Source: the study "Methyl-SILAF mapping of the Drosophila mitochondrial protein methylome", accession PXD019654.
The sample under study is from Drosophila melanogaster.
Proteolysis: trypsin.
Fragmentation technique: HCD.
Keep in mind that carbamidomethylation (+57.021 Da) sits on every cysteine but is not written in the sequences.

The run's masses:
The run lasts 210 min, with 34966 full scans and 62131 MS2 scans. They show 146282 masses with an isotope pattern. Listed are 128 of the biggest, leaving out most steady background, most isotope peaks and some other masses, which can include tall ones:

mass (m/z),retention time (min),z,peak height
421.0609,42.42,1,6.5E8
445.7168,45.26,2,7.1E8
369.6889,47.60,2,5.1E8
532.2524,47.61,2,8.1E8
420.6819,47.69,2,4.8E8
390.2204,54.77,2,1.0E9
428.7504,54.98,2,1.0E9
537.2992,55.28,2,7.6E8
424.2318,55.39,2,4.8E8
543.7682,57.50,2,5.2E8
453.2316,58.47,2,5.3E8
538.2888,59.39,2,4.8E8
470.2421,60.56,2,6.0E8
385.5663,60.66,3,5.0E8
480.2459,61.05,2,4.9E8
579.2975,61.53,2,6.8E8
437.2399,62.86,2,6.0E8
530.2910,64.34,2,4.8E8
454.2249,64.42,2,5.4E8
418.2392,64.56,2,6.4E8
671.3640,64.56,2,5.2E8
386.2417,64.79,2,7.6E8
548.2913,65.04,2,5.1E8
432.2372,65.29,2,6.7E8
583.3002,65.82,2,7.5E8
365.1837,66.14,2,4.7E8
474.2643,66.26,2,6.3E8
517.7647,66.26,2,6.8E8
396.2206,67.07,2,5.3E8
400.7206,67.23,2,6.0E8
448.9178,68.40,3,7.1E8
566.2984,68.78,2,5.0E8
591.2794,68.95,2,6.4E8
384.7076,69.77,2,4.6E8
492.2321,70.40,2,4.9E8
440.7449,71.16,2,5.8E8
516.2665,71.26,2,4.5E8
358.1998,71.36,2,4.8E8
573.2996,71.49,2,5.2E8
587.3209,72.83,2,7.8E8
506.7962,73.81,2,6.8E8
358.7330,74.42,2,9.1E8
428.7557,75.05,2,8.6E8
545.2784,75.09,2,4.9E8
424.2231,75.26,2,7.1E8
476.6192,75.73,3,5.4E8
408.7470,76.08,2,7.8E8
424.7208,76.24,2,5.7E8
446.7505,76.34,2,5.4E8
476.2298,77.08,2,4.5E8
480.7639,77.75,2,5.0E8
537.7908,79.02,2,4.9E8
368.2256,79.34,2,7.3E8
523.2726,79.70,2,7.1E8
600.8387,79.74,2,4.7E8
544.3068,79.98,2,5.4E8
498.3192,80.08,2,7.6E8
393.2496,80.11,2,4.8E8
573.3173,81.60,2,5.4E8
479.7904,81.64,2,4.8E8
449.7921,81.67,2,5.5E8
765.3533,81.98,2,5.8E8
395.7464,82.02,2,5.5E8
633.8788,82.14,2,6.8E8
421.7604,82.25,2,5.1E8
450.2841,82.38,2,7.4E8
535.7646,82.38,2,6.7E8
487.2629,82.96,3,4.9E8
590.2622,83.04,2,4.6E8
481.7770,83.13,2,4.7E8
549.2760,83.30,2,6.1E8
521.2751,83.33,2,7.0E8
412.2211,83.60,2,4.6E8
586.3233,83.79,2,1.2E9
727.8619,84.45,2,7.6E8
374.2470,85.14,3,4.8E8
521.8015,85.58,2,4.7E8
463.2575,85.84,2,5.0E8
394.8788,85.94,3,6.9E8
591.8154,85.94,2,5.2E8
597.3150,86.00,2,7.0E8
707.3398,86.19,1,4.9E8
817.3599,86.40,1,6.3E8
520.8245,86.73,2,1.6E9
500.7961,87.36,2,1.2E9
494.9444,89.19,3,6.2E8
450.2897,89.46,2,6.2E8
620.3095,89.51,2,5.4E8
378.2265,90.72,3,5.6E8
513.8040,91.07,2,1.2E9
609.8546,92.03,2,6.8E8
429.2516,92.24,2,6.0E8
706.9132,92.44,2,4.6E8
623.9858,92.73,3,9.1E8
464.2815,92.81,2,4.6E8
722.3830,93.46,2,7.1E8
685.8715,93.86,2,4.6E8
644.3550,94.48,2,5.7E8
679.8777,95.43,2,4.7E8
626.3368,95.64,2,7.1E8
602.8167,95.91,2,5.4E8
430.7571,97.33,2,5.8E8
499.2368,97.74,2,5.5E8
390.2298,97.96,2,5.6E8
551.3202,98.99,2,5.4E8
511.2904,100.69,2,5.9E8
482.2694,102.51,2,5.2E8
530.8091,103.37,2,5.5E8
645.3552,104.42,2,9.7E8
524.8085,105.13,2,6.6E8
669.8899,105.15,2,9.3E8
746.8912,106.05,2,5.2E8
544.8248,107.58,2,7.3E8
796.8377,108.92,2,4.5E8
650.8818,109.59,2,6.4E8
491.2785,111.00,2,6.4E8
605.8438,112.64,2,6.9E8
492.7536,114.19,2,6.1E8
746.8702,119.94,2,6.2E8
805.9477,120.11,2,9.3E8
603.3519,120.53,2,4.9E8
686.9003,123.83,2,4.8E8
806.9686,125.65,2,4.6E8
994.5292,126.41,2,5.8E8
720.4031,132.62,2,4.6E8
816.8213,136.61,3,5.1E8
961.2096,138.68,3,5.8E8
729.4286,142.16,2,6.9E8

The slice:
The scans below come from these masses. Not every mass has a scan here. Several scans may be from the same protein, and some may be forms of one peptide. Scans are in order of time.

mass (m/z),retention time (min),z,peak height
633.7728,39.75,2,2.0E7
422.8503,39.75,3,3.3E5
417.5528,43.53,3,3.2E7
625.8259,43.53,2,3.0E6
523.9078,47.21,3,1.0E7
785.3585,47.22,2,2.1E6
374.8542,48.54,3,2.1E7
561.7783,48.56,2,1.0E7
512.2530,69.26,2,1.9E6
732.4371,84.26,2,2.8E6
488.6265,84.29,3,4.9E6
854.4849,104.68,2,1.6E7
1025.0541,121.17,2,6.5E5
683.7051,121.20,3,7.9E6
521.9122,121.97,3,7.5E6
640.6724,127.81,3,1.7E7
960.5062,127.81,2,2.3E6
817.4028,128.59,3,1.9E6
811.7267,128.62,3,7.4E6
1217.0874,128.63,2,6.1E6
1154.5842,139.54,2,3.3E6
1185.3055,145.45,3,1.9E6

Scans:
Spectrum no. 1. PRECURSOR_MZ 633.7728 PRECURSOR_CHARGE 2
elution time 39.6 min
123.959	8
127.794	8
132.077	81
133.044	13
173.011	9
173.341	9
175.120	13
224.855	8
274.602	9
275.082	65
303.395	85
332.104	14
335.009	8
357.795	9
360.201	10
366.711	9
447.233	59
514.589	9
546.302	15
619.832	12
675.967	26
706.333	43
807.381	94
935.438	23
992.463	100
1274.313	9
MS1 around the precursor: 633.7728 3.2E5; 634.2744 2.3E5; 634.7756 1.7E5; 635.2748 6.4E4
Best hit: NCGQTCVSANR
Est. probability: 99%
From: Succinate-semialdehyde dehydrogenase (Ssadh, Q9VBP6)
Ions assigned: {"175.120": "y1 +R", "360.201": "y3 +AN", "447.233": "y4 +S", "546.302": "y5 +V", "706.333": "y6 +C", "807.381": "y7 +T", "935.438": "y8 +Q", "992.463": "y9 +G", "275.082": "b2 +NC", "332.104": "b3 +G", "133.044": "Imm-C(cam)"}

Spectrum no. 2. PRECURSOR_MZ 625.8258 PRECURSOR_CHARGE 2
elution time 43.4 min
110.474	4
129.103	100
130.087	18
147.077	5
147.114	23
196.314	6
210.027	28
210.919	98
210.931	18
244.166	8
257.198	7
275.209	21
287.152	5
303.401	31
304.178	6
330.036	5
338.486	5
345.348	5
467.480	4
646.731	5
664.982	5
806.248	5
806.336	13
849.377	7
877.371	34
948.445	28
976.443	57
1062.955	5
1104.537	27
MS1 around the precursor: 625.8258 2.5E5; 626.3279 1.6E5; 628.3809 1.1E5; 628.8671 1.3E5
Best hit: FRDEEEAVKK
Est. probability: 99%
From: Succinate-semialdehyde dehydrogenase (Ssadh, Q9VBP6)
Ions assigned: {"147.114": "y1 +K", "275.209": "y2 +K", "304.178": "b2 +FR", "806.336": "b6", "877.371": "b7 +A", "976.443": "b8 +V", "1104.537": "b9 +K", "129.103": "y1-H2O", "130.087": "y1-NH3", "257.198": "y2-H2O", "287.152": "b2-NH3", "849.377": "a7", "948.445": "a8"}

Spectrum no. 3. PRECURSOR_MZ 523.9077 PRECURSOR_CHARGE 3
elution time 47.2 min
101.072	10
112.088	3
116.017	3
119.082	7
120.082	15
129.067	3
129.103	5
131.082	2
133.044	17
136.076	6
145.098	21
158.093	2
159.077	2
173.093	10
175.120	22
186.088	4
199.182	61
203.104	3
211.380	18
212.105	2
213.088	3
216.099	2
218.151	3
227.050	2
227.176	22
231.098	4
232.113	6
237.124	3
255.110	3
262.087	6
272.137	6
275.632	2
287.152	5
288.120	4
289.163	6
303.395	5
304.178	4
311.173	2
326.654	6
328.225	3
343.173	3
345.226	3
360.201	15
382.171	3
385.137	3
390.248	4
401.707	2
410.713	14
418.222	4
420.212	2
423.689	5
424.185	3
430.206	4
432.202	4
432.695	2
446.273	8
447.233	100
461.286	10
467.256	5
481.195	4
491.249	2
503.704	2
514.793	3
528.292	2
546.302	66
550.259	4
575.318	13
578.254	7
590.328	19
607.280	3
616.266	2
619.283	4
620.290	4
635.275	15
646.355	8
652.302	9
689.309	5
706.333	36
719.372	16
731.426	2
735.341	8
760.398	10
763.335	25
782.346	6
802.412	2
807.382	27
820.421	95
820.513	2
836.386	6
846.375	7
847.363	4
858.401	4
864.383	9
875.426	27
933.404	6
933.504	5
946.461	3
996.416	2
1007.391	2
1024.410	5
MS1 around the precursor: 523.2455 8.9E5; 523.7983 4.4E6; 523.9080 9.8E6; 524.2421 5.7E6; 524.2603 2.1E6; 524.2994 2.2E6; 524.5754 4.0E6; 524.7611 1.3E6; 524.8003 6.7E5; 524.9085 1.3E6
Compared with scan 1, this peptide measures about 303.17 Da heavier. Recurring here: that scan's y1, y3, y4, y5, y6 and y7. Moved by the same mass: that scan's b2 to 578.254 (b4 here), b3 to 635.275 (b5 here).
Best hit: FRNCGQTCVSANR
Est. probability: 99%
From: Succinate-semialdehyde dehydrogenase (Ssadh, Q9VBP6)
Ions assigned: {"175.120": "y1 +R", "289.163": "y2 +N", "360.201": "y3 +A", "447.233": "y4 +S", "546.302": "y5 +V", "706.333": "y6 +C", "807.382": "y7 +T", "304.178": "b2 +FR", "418.222": "b3 +N", "578.254": "b4 +C", "635.275": "b5 +G", "763.335": "b6 +Q", "382.171": "b6^2", "864.383": "b7 +T", "432.695": "b7^2", "1024.410": "b8 +C", "158.093": "y1-NH3", "272.137": "y2-NH3", "343.173": "y3-NH3", "430.206": "y4-NH3", "528.292": "y5-H2O", "689.309": "y6-NH3", "287.152": "b2-NH3", "846.375": "b7-H2O", "847.363": "b7-NH3", "423.689": "b7-H2O^2", "424.185": "b7-NH3^2", "1007.391": "b8-NH3", "503.704": "b8-H2O^2", "550.259": "a4", "607.280": "a5", "735.341": "a6", "836.386": "a7", "996.416": "a8", "131.082": "int. SA-CO", "159.077": "int. SA", "186.088": "int. GQ", "262.087": "int. TC", "101.072": "Imm-Q", "112.088": "Imm-R-NH3", "120.082": "Imm-F", "133.044": "Imm-C(cam)"}
Probably co-isolated: LITEEASKR, charge 2, m/z 523.80; its peaks: b2 227.176, b3 328.225, y3 390.248, y4 461.286, y5 590.328, y6 719.372, y7 820.421, y8 933.504

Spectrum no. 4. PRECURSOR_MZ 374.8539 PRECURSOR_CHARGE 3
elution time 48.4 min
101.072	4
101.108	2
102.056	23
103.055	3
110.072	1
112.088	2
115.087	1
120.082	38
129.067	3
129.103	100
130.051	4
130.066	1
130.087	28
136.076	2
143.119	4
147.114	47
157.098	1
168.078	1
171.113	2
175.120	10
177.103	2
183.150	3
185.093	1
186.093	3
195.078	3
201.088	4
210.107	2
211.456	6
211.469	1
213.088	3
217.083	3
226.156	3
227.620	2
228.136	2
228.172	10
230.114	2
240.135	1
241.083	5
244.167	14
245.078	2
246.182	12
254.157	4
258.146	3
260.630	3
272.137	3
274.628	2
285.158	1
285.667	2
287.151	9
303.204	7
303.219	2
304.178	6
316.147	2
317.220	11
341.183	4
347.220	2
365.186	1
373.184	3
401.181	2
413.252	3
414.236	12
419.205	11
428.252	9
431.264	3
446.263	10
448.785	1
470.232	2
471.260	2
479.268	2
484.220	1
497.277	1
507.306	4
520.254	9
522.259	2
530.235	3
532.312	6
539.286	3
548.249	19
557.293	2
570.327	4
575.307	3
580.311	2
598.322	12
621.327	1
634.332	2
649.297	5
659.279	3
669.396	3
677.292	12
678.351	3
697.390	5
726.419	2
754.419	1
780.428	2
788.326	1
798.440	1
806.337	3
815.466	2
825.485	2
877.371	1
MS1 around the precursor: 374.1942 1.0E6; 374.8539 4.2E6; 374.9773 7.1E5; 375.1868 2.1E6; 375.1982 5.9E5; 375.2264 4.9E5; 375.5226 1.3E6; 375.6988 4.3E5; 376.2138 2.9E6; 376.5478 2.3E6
Compared with scan 2, this peptide measures about 128.10 Da lighter. The peaks in common include scan 2's b2, b6, b7 and y1.
Best hit: FRDEEEAVK
Est. probability: 99%
From: Succinate-semialdehyde dehydrogenase (Ssadh, Q9VBP6)
Ions assigned: {"147.114": "y1 +K", "246.182": "y2 +V", "317.220": "y3 +A", "446.263": "y4 +E", "575.307": "y5 +E", "304.178": "b2 +FR", "419.205": "b3 +D", "210.107": "b3^2", "548.249": "b4 +E", "274.628": "b4^2", "677.292": "b5 +E", "806.337": "b6 +E", "877.371": "b7 +A", "129.103": "y1-H2O", "130.087": "y1-NH3", "228.172": "y2-H2O", "428.252": "y4-H2O", "557.293": "y5-H2O", "287.151": "b2-NH3", "530.235": "b4-H2O", "659.279": "b5-H2O", "788.326": "b6-H2O", "520.254": "a4", "649.297": "a5", "401.181": "int. RDE", "101.108": "Imm-K", "102.056": "Imm-E", "112.088": "Imm-R-NH3", "120.082": "Imm-F"}
Probably co-isolated: AGVYDPK, charge 2, m/z 375.20; its peaks: b2 129.067, b3 228.136, y2 244.167, y4 522.259, y5 621.327, y6 678.351

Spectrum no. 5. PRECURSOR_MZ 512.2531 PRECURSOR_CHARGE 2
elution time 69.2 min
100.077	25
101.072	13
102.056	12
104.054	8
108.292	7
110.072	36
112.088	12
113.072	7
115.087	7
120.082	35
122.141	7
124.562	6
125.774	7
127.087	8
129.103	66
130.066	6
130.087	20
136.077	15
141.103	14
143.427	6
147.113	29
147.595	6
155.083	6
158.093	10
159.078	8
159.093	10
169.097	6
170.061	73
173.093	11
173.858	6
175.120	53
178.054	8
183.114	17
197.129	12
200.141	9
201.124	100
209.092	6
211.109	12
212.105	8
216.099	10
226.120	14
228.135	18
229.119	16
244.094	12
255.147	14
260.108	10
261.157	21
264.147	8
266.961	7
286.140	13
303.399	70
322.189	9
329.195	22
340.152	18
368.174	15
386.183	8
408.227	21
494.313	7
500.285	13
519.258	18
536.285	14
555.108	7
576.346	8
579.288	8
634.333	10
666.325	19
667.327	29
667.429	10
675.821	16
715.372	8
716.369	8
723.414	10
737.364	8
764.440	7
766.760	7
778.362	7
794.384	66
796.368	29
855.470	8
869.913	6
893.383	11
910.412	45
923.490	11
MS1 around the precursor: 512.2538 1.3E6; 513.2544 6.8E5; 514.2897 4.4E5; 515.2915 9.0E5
Best hit: INEMQFNK
Est. probability: 99%
From: Succinate-semialdehyde dehydrogenase (Ssadh, Q9VBP6)
Ions assigned: {"147.113": "y1 +K", "261.157": "y2 +N", "408.227": "y3 +F", "536.285": "y4 +Q", "667.327": "y5 +M", "796.368": "y6 +E", "910.412": "y7 +N", "228.135": "b2 +IN", "129.103": "y1-H2O", "130.087": "y1-NH3", "519.258": "y4-NH3", "778.362": "y6-H2O", "893.383": "y7-NH3", "211.109": "b2-NH3", "340.152": "b3-NH3", "200.141": "a2", "101.072": "Imm-Q", "102.056": "Imm-E", "104.054": "Imm-M", "120.082": "Imm-F"}

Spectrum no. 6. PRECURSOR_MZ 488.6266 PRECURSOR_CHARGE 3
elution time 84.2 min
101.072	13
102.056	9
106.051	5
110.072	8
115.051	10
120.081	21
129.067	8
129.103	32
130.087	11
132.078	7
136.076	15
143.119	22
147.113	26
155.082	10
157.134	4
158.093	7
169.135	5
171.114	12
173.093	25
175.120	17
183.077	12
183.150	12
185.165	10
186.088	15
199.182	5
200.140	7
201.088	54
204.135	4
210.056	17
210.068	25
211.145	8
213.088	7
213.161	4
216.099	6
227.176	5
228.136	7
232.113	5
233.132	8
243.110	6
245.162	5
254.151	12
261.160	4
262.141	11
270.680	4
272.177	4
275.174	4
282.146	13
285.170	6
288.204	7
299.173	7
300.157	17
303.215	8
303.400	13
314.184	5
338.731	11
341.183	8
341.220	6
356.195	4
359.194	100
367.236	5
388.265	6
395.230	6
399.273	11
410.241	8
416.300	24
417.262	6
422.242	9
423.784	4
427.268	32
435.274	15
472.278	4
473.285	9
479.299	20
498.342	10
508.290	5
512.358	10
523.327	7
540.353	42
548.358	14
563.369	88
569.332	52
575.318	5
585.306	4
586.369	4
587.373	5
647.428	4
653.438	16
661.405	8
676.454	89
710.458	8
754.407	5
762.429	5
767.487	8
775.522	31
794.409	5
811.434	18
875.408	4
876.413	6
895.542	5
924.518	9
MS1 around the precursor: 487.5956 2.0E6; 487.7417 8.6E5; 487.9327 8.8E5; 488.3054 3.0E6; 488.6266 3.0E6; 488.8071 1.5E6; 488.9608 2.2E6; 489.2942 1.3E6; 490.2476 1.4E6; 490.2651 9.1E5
Best hit: KANIILGGQPLPDK
Est. probability: 99%
From: Succinate-semialdehyde dehydrogenase (Ssadh, Q9VBP6)
Ions assigned: {"147.113": "y1 +K", "262.141": "y2 +D", "359.194": "y3 +P", "472.278": "y4 +L", "569.332": "y5 +P", "285.170": "y5^2", "754.407": "y7 +GQ", "811.434": "y8 +G", "924.518": "y9 +L", "200.140": "b2 +KA", "314.184": "b3 +N", "427.268": "b4 +I", "540.353": "b5 +I", "270.680": "b5^2", "653.438": "b6 +L", "710.458": "b7 +G", "767.487": "b8 +G", "895.542": "b9 +Q", "129.103": "y1-H2O", "130.087": "y1-NH3", "341.183": "y3-H2O", "794.409": "y8-NH3", "410.241": "b4-NH3", "523.327": "b5-NH3", "399.273": "a4", "512.358": "a5", "228.136": "int. LGG", "243.110": "int. GGQ", "299.173": "int. ANI", "341.220": "int. NII", "356.195": "int. LGGQ", "101.072": "Imm-Q"}
Probably co-isolated: EAVLFLRK, charge 2, m/z 488.31; its peaks: b2 201.088, b3 300.157, y2 303.215, y3 416.300, y4 563.369, y5 676.454, y6 775.522

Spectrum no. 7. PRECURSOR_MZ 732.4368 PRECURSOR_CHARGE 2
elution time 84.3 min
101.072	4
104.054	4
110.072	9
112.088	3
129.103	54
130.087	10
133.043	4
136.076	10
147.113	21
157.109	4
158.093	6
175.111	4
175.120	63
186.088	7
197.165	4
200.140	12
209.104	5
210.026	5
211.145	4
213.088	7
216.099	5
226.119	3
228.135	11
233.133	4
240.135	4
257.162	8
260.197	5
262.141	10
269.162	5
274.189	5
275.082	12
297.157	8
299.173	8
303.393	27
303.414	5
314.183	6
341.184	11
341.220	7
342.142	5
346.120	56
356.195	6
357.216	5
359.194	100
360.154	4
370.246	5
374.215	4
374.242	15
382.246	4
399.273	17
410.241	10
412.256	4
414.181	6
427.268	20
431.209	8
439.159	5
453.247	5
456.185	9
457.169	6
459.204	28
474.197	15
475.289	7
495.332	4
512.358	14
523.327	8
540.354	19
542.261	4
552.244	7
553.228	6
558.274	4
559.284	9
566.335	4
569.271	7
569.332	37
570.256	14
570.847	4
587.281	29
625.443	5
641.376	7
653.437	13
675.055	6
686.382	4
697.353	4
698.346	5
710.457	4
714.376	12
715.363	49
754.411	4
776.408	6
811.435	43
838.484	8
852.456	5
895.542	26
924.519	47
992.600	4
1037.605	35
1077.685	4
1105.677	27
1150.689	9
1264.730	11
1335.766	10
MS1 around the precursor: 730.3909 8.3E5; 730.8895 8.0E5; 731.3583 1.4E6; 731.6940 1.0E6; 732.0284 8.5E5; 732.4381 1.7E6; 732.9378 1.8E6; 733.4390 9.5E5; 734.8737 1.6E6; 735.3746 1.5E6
The same neutral mass as scan 6, at another charge and at about the same time. The peaks in common include that scan's b9, y1, y2, y3, y5, y7, y8 and y9.
Best hit: KANIILGGQPLPDK
Est. probability: 99%
From: Succinate-semialdehyde dehydrogenase (Ssadh, Q9VBP6)
Ions assigned: {"147.113": "y1 +K", "262.141": "y2 +D", "359.194": "y3 +P", "569.332": "y5 +PL", "754.411": "y7 +GQ", "811.435": "y8 +G", "924.519": "y9 +L", "1037.605": "y10 +I", "1150.689": "y11 +I", "1264.730": "y12 +N", "1335.766": "y13 +A", "200.140": "b2 +KA", "314.183": "b3 +N", "427.268": "b4 +I", "540.354": "b5 +I", "653.437": "b6 +L", "710.457": "b7 +G", "895.542": "b9 +GQ", "992.600": "b10 +P", "1105.677": "b11 +L", "129.103": "y1-H2O", "130.087": "y1-NH3", "341.184": "y3-H2O", "297.157": "b3-NH3", "410.241": "b4-NH3", "523.327": "b5-NH3", "399.273": "a4", "512.358": "a5", "625.443": "a6", "1077.685": "a11", "158.093": "int. AN-CO", "186.088": "int. AN", "211.145": "int. PL", "213.088": "int. PD", "226.119": "int. QP", "228.135": "int. NI", "299.173": "int. ANI", "341.220": "int. NII", "356.195": "int. LGGQ", "412.256": "int. ANII", "101.072": "Imm-Q"}

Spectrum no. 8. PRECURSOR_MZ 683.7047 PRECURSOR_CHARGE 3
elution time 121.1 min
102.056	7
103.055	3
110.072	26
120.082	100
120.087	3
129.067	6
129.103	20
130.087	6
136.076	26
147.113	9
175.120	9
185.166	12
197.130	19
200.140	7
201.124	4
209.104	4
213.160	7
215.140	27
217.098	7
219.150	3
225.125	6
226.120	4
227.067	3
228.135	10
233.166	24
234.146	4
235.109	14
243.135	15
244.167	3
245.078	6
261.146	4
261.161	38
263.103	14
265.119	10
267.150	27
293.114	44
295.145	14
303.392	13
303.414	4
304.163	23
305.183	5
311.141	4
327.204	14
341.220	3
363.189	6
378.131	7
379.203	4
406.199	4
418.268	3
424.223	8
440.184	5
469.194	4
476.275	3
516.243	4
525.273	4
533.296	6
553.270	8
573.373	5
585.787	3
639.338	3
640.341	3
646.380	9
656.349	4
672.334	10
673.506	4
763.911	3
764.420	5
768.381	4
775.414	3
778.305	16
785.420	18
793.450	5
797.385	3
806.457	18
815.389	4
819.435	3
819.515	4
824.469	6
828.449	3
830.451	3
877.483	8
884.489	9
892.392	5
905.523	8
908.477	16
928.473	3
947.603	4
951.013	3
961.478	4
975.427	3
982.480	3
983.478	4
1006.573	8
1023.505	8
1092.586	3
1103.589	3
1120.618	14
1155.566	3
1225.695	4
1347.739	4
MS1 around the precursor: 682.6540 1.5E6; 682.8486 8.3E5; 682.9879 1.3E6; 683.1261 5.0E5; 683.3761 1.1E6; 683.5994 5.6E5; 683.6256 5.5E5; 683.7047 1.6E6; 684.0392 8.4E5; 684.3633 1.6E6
Best hit: FFVQDSVYDKFVGQLKK isolated at M+1
Est. probability: 90%
From: Succinate-semialdehyde dehydrogenase (Ssadh, Q9VBP6)
Ions assigned: {"147.113": "y1 +K", "573.373": "y5", "819.515": "y7 +FV", "947.603": "y8 +K", "1225.695": "y10 +YD", "763.911": "y13^2 +DSV", "877.483": "y15^2 +VQ", "951.013": "y16^2 +F", "295.145": "b2 +FF", "129.103": "y1-H2O", "130.087": "y1-NH3", "819.435": "y14-NH3^2", "267.150": "a2", "120.082": "Imm-F", "136.076": "Imm-Y"}

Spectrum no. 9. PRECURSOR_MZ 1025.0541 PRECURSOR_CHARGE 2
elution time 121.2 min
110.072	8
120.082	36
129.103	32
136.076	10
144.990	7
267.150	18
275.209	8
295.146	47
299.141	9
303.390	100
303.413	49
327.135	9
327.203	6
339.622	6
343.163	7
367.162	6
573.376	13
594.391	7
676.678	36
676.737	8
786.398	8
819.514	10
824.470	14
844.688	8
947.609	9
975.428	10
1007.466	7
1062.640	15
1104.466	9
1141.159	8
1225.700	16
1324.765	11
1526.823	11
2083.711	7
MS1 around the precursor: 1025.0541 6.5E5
Best hit: FFVQDSVYDKFVGQLKK isolated at M+1
Est. probability: 99%
From: Succinate-semialdehyde dehydrogenase (Ssadh, Q9VBP6)
Ions assigned: {"275.209": "y2 +KK", "573.376": "y5 +GQL", "819.514": "y7 +FV", "947.609": "y8 +K", "1062.640": "y9 +D", "1225.700": "y10 +Y", "1324.765": "y11 +V", "1526.823": "y13 +DS", "295.146": "b2 +FF", "129.103": "y1-H2O", "267.150": "a2", "343.163": "int. VQD", "120.082": "Imm-F", "136.076": "Imm-Y"}

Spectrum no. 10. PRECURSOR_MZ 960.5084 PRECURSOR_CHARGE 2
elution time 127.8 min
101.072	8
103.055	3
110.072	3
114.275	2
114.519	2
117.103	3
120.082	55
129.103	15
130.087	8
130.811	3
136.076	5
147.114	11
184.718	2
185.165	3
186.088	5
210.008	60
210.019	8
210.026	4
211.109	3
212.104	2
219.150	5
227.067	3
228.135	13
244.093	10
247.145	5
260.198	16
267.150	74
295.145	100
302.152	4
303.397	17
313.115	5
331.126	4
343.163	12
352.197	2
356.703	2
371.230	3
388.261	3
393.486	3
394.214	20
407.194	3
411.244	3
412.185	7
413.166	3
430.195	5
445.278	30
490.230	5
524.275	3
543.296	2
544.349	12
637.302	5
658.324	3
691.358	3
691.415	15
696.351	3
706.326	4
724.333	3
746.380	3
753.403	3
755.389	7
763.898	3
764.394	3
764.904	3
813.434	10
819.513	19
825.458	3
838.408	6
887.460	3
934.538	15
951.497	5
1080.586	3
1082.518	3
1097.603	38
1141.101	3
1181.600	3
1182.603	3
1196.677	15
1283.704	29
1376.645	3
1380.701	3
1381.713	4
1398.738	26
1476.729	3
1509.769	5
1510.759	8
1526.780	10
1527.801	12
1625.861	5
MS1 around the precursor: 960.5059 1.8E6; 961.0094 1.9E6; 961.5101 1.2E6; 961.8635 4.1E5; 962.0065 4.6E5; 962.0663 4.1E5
Best hit: FFVQDSVYDKFVGQLK
Est. probability: 99%
From: Succinate-semialdehyde dehydrogenase (Ssadh, Q9VBP6)
Ions assigned: {"147.114": "y1 +K", "260.198": "y2 +L", "388.261": "y3 +Q", "445.278": "y4 +G", "544.349": "y5 +V", "691.415": "y6 +F", "819.513": "y7 +K", "934.538": "y8 +D", "1097.603": "y9 +Y", "1196.677": "y10 +V", "1283.704": "y11 +S", "1398.738": "y12 +D", "1526.780": "y13 +Q", "763.898": "y13^2", "1625.861": "y14 +V", "813.434": "y14^2", "295.145": "b2 +FF", "394.214": "b3 +V", "637.302": "b5 +QD", "724.333": "b6 +S", "1376.645": "b11", "129.103": "y1-H2O", "130.087": "y1-NH3", "371.230": "y3-NH3", "1080.586": "y9-NH3", "1381.713": "y12-NH3", "691.358": "y12-NH3^2", "1509.769": "y13-NH3", "755.389": "y13-NH3^2", "706.326": "b6-H2O", "267.150": "a2", "951.497": "precursor-H2O^2", "186.088": "int. GQ", "219.150": "int. FV-CO", "228.135": "int. VQ", "244.093": "int. QD", "247.145": "int. FV", "313.115": "int. QDS-H2O", "331.126": "int. QDS", "343.163": "int. VQD", "407.194": "int. YDK", "430.195": "int. VQDS", "490.230": "int. FVQD", "101.072": "Imm-Q", "120.082": "Imm-F", "136.076": "Imm-Y", "764.394": "y13^2 isotope"}

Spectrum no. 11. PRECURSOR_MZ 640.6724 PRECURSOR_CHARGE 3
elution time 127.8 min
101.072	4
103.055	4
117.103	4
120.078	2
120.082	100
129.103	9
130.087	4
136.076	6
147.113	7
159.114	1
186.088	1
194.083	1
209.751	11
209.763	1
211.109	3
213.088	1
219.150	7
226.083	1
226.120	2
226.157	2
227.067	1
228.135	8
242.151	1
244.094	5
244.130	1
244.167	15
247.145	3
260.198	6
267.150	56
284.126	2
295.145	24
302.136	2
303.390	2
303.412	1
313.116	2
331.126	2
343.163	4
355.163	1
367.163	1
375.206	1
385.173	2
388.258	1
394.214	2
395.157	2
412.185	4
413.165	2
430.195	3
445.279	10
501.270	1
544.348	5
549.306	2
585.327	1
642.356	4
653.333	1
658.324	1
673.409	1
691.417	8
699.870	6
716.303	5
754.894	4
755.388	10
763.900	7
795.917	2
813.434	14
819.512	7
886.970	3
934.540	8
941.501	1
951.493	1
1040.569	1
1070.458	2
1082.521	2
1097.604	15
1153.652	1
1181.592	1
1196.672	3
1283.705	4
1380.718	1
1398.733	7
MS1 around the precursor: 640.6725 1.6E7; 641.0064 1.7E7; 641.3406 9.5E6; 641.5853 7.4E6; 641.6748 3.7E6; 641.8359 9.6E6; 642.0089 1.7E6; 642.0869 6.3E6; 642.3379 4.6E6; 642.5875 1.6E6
Same neutral mass as scan 10, in a different charge state and at about the same time. The peaks in common include that scan's y7, y8, y9, y10, y11, y12, y13^2 and y14^2.
Best hit: FFVQDSVYDKFVGQLK
Est. probability: 99%
From: Succinate-semialdehyde dehydrogenase (Ssadh, Q9VBP6)
Ions assigned: {"147.113": "y1 +K", "260.198": "y2 +L", "388.258": "y3 +Q", "445.279": "y4 +G", "544.348": "y5 +V", "691.417": "y6 +F", "819.512": "y7 +K", "934.540": "y8 +D", "1097.604": "y9 +Y", "549.306": "y9^2", "1196.672": "y10 +V", "1283.705": "y11 +S", "642.356": "y11^2", "1398.733": "y12 +D", "699.870": "y12^2", "763.900": "y13^2 +Q", "813.434": "y14^2 +V", "886.970": "y15^2 +F", "295.145": "b2 +FF", "394.214": "b3 +V", "129.103": "y1-H2O", "130.087": "y1-NH3", "1380.718": "y12-H2O", "754.894": "y13-H2O^2", "755.388": "y13-NH3^2", "267.150": "a2", "186.088": "int. GQ", "219.150": "int. FV-CO", "228.135": "int. VQ", "242.151": "int. QL", "244.094": "int. QD", "244.130": "int. DK", "247.145": "int. FV", "284.126": "int. DSV-H2O", "302.136": "int. DSV", "313.116": "int. QDS-H2O", "331.126": "int. QDS", "343.163": "int. VQD", "375.206": "int. FVQ", "430.195": "int. VQDS", "101.072": "Imm-Q", "120.082": "Imm-F", "136.076": "Imm-Y"}

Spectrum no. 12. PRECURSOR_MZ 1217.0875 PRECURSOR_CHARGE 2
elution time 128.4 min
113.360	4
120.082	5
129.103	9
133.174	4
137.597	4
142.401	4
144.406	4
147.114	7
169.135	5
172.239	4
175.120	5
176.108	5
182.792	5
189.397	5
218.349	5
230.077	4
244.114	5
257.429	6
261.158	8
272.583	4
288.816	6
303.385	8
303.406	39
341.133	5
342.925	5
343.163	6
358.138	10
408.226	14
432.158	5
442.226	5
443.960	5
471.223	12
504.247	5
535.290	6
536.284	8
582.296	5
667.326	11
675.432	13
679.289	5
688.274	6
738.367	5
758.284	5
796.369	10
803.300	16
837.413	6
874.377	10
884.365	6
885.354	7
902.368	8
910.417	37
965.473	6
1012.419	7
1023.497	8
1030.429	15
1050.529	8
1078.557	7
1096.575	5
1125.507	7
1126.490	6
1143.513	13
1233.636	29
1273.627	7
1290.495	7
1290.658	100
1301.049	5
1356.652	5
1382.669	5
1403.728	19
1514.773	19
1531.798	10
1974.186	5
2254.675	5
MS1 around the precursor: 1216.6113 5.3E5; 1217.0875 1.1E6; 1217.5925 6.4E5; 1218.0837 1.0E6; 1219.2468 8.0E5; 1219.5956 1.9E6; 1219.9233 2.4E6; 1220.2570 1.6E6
Relative to scan 5, the neutral mass is about 1409.67 Da heavier. Shared peaks include scan 5's y1, y2, y3, y4, y5, y6 and y7.
Best hit: IGDGQGCDVQIGPLINEMQFNK
Est. probability: 99%
From: Succinate-semialdehyde dehydrogenase (Ssadh, Q9VBP6)
Ions assigned: {"147.114": "y1 +K", "261.158": "y2 +N", "408.226": "y3 +F", "536.284": "y4 +Q", "667.326": "y5 +M", "796.369": "y6 +E", "910.417": "y7 +N", "1023.497": "y8 +I", "1233.636": "y10 +PL", "1290.658": "y11 +G", "1403.728": "y12 +I", "1531.798": "y13 +Q", "343.163": "b4", "471.223": "b5 +Q", "688.274": "b7 +GC", "803.300": "b8 +D", "902.368": "b9 +V", "1030.429": "b10 +Q", "1143.513": "b11 +I", "129.103": "y1-H2O", "1273.627": "y11-NH3", "1514.773": "y13-NH3", "884.365": "b9-H2O", "1012.419": "b10-H2O", "1125.507": "b11-H2O", "1126.490": "b11-NH3", "874.377": "a9", "230.077": "int. GDG", "358.138": "int. GDGQ", "432.158": "int. GCDV", "120.082": "Imm-F"}

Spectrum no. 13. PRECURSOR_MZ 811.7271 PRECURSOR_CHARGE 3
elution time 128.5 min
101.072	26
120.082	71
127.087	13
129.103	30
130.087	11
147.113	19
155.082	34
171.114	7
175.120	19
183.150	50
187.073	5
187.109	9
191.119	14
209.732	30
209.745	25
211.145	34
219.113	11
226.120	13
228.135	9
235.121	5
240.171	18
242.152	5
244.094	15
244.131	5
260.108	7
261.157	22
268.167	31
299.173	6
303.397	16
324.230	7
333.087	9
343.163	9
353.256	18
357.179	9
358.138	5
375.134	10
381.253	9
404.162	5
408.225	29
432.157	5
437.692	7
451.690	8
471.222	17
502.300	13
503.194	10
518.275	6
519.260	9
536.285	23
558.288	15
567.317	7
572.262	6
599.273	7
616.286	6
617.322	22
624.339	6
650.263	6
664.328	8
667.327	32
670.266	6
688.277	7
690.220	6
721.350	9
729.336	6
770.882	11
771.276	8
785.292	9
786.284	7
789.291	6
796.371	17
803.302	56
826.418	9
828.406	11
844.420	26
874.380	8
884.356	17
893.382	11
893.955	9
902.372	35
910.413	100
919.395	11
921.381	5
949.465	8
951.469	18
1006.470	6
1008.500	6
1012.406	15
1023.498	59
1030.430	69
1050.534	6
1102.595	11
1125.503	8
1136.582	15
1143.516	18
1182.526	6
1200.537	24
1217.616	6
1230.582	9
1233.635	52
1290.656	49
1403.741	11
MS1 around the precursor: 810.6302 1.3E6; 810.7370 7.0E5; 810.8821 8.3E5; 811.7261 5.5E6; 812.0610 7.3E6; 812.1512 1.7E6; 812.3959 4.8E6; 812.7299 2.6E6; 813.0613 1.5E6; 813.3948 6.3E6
Same neutral mass as scan 12, at another charge and at about the same time. Shared peaks include that scan's y4, y5, y6, y7, y8, y10, y11 and y12.
Best hit: IGDGQGCDVQIGPLINEMQFNK
Est. probability: 99%
From: Succinate-semialdehyde dehydrogenase (Ssadh, Q9VBP6)
Ions assigned: {"147.113": "y1 +K", "261.157": "y2 +N", "408.225": "y3 +F", "536.285": "y4 +Q", "667.327": "y5 +M", "796.371": "y6 +E", "910.413": "y7 +N", "1023.498": "y8 +I", "1136.582": "y9 +L", "1233.635": "y10 +P", "617.322": "y10^2", "1290.656": "y11 +G", "1403.741": "y12 +I", "171.114": "b2 +IG", "343.163": "b4 +DG", "471.222": "b5 +Q", "688.277": "b7 +GC", "803.302": "b8 +D", "902.372": "b9 +V", "1030.430": "b10 +Q", "1143.516": "b11 +I", "1200.537": "b12 +G", "129.103": "y1-H2O", "130.087": "y1-NH3", "244.131": "y2-NH3", "518.275": "y4-H2O", "519.260": "y4-NH3", "893.382": "y7-NH3", "1006.470": "y8-NH3", "670.266": "b7-H2O", "785.292": "b8-H2O", "884.356": "b9-H2O", "1125.503": "b11-H2O", "1182.526": "b12-H2O", "874.380": "a9", "127.087": "int. GP-CO", "155.082": "int. GP", "183.150": "int. PL-CO", "211.145": "int. PL", "228.135": "int. VQ", "242.152": "int. QI", "244.094": "int. NE", "260.108": "int. MQ", "268.167": "int. IGP", "299.173": "int. QIG", "324.230": "int. PLI", "333.087": "int. GCD", "357.179": "int. INE", "358.138": "int. GDGQ", "375.134": "int. CDV", "381.253": "int. IGPL", "432.157": "int. GCDV", "503.194": "int. CDVQ", "567.317": "int. PLINE", "101.072": "Imm-Q", "120.082": "Imm-F"}

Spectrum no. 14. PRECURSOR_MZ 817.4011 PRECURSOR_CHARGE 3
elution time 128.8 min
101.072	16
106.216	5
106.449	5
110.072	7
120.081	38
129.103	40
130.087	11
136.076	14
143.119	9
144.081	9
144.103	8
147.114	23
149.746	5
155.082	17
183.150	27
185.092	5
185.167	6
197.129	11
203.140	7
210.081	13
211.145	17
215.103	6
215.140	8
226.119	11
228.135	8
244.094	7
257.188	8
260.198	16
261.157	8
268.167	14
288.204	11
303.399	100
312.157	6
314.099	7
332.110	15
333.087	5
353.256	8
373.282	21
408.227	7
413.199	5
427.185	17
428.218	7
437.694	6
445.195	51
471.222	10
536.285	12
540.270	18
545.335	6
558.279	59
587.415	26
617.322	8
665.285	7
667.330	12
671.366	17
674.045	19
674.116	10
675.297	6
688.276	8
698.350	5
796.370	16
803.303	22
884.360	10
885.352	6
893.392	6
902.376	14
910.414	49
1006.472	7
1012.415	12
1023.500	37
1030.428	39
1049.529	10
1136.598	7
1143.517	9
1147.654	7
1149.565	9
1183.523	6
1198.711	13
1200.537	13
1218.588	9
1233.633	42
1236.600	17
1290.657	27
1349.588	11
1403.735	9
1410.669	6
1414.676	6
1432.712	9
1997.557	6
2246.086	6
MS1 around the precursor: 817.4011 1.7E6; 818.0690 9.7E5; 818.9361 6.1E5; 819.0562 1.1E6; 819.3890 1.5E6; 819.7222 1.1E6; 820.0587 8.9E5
Best hit: IGDGQGCDVQIGP[+15.9949]LINEMQFNK isolated at M+1
Est. probability: 90%
From: Succinate-semialdehyde dehydrogenase (Ssadh, Q9VBP6)
Ions assigned: {"147.114": "y1 +K", "261.157": "y2 +N", "408.227": "y3 +F", "536.285": "y4 +Q", "667.330": "y5 +M", "796.370": "y6 +E", "910.414": "y7 +N", "1023.500": "y8 +I", "471.222": "b5", "688.276": "b7 +GC", "803.303": "b8 +D", "902.376": "b9 +V", "1030.428": "b10 +Q", "1143.517": "b11 +I", "1200.537": "b12 +G", "129.103": "y1-H2O", "130.087": "y1-NH3", "893.392": "y7-NH3", "1006.472": "y8-NH3", "884.360": "b9-H2O", "885.352": "b9-NH3", "1012.415": "b10-H2O", "143.119": "a2", "333.087": "int. GCD", "101.072": "Imm-Q", "120.081": "Imm-F"}

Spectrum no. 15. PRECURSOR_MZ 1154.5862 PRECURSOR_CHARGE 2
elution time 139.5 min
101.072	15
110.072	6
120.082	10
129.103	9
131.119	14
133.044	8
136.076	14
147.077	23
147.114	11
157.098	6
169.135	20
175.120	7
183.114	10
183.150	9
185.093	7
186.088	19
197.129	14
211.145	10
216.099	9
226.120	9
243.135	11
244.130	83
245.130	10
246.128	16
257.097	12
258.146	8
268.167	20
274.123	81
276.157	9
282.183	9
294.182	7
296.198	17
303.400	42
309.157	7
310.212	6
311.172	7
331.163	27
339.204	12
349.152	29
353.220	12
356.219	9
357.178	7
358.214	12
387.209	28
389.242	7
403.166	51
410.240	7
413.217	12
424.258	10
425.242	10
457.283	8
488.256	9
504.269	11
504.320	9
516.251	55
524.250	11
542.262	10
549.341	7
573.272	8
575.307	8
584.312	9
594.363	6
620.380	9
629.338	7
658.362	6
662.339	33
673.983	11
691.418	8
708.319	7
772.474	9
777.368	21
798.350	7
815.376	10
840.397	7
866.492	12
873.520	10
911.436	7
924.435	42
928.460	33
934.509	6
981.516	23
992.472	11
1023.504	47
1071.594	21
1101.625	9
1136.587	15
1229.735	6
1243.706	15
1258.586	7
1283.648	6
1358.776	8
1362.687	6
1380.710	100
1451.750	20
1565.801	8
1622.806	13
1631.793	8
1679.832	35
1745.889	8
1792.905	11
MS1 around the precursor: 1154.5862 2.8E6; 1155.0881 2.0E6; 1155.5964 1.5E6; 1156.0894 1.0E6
Best hit: ICLELGGNAPFIVFDSADIEK
Est. probability: 99%
From: Succinate-semialdehyde dehydrogenase (Ssadh, Q9VBP6)
Ions assigned: {"147.114": "y1 +K", "276.157": "y2 +E", "389.242": "y3 +I", "504.269": "y4 +D", "575.307": "y5 +A", "662.339": "y6 +S", "777.368": "y7 +D", "924.435": "y8 +F", "1023.504": "y9 +V", "1136.587": "y10 +I", "1283.648": "y11 +F", "1380.710": "y12 +P", "1451.750": "y13 +A", "1565.801": "y14 +N", "1622.806": "y15 +G", "1679.832": "y16 +G", "1792.905": "y17 +L", "274.123": "b2 +IC", "387.209": "b3 +L", "516.251": "b4 +E", "629.338": "b5 +L", "928.460": "b9", "129.103": "y1-H2O", "258.146": "y2-H2O", "840.397": "b8-NH3", "911.436": "b9-NH3", "246.128": "a2", "488.256": "a4", "186.088": "int. NA", "243.135": "int. LE", "245.130": "int. PF", "356.219": "int. LEL", "357.178": "int. ELGG", "358.214": "int. PFI", "403.166": "int. CLE", "457.283": "int. PFIV", "120.082": "Imm-F", "133.044": "Imm-C(cam)"}

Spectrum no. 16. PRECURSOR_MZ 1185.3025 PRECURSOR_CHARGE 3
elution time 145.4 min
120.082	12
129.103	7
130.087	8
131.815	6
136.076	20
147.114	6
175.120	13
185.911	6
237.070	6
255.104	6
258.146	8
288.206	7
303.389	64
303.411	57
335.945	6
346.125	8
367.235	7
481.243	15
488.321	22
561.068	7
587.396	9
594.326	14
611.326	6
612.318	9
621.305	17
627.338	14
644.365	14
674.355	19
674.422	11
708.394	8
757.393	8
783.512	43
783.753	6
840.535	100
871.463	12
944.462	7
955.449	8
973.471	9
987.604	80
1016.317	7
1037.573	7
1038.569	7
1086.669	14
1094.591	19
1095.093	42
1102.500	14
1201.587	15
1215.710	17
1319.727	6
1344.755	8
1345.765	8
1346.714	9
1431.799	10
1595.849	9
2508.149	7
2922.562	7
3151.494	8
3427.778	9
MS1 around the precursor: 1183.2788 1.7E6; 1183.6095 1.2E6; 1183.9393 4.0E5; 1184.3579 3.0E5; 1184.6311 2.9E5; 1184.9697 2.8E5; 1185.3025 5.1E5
Best hit: GSLFYAPTIVTDVPPSAQLYSEEVFGPVVSIIR isolated at M+2
Est. probability: 90%
From: Succinate-semialdehyde dehydrogenase (Ssadh, Q9VBP6)
Ions assigned: {"175.120": "y1 +R", "288.206": "y2 +I", "488.321": "y4 +SI", "587.396": "y5 +V", "783.512": "y7 +PV", "840.535": "y8 +G", "987.604": "y9 +F", "1086.669": "y10 +V", "1215.710": "y11 +E", "1344.755": "y12 +E", "1431.799": "y13 +S", "1094.591": "y20^2", "258.146": "b3 +GSL", "621.305": "b6-H2O", "1346.714": "b13-H2O", "346.125": "int. SEE", "481.243": "int. PPSAQ", "594.326": "int. PPSAQL", "627.338": "int. PTIVTD", "120.082": "Imm-F", "136.076": "Imm-Y", "1095.093": "y20^2 isotope", "1345.765": "y12 isotope"}

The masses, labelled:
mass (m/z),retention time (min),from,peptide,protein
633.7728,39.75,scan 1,NCGQTCVSANR,Ssadh
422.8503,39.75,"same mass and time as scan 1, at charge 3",NCGQTCVSANR,Ssadh
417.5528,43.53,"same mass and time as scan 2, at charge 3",FRDEEEAVKK,Ssadh
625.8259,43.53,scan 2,FRDEEEAVKK,Ssadh
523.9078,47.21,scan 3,FRNCGQTCVSANR,Ssadh
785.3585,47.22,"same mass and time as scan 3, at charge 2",FRNCGQTCVSANR,Ssadh
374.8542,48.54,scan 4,FRDEEEAVK,Ssadh
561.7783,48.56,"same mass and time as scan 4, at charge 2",FRDEEEAVK,Ssadh
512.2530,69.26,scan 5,INEMQFNK,Ssadh
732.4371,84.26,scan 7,KANIILGGQPLPDK,Ssadh
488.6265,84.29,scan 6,KANIILGGQPLPDK,Ssadh
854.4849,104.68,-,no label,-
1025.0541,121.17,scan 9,FFVQDSVYDKFVGQLKK isolated at M+1,Ssadh
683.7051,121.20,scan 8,FFVQDSVYDKFVGQLKK isolated at M+1,Ssadh
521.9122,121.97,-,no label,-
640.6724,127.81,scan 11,FFVQDSVYDKFVGQLK,Ssadh
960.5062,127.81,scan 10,FFVQDSVYDKFVGQLK,Ssadh
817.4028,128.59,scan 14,IGDGQGCDVQIGP[+15.9949]LINEMQFNK isolated at M+1,Ssadh
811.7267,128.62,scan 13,IGDGQGCDVQIGPLINEMQFNK,Ssadh
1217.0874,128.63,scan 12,IGDGQGCDVQIGPLINEMQFNK,Ssadh
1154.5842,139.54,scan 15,ICLELGGNAPFIVFDSADIEK,Ssadh
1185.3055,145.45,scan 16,GSLFYAPTIVTDVPPSAQLYSEEVFGPVVSIIR isolated at M+2,Ssadh

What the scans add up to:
- Scans 1, 2, 3, 4, 5, 6, 7, 8, 9, 10, 11, 12, 13, 14, 15 and 16: 11 peptides of Succinate-semialdehyde dehydrogenase (Ssadh, Q9VBP6). These scans cover residues 274-294, 304-333, 340-361 and 373-429 of its 509 residues.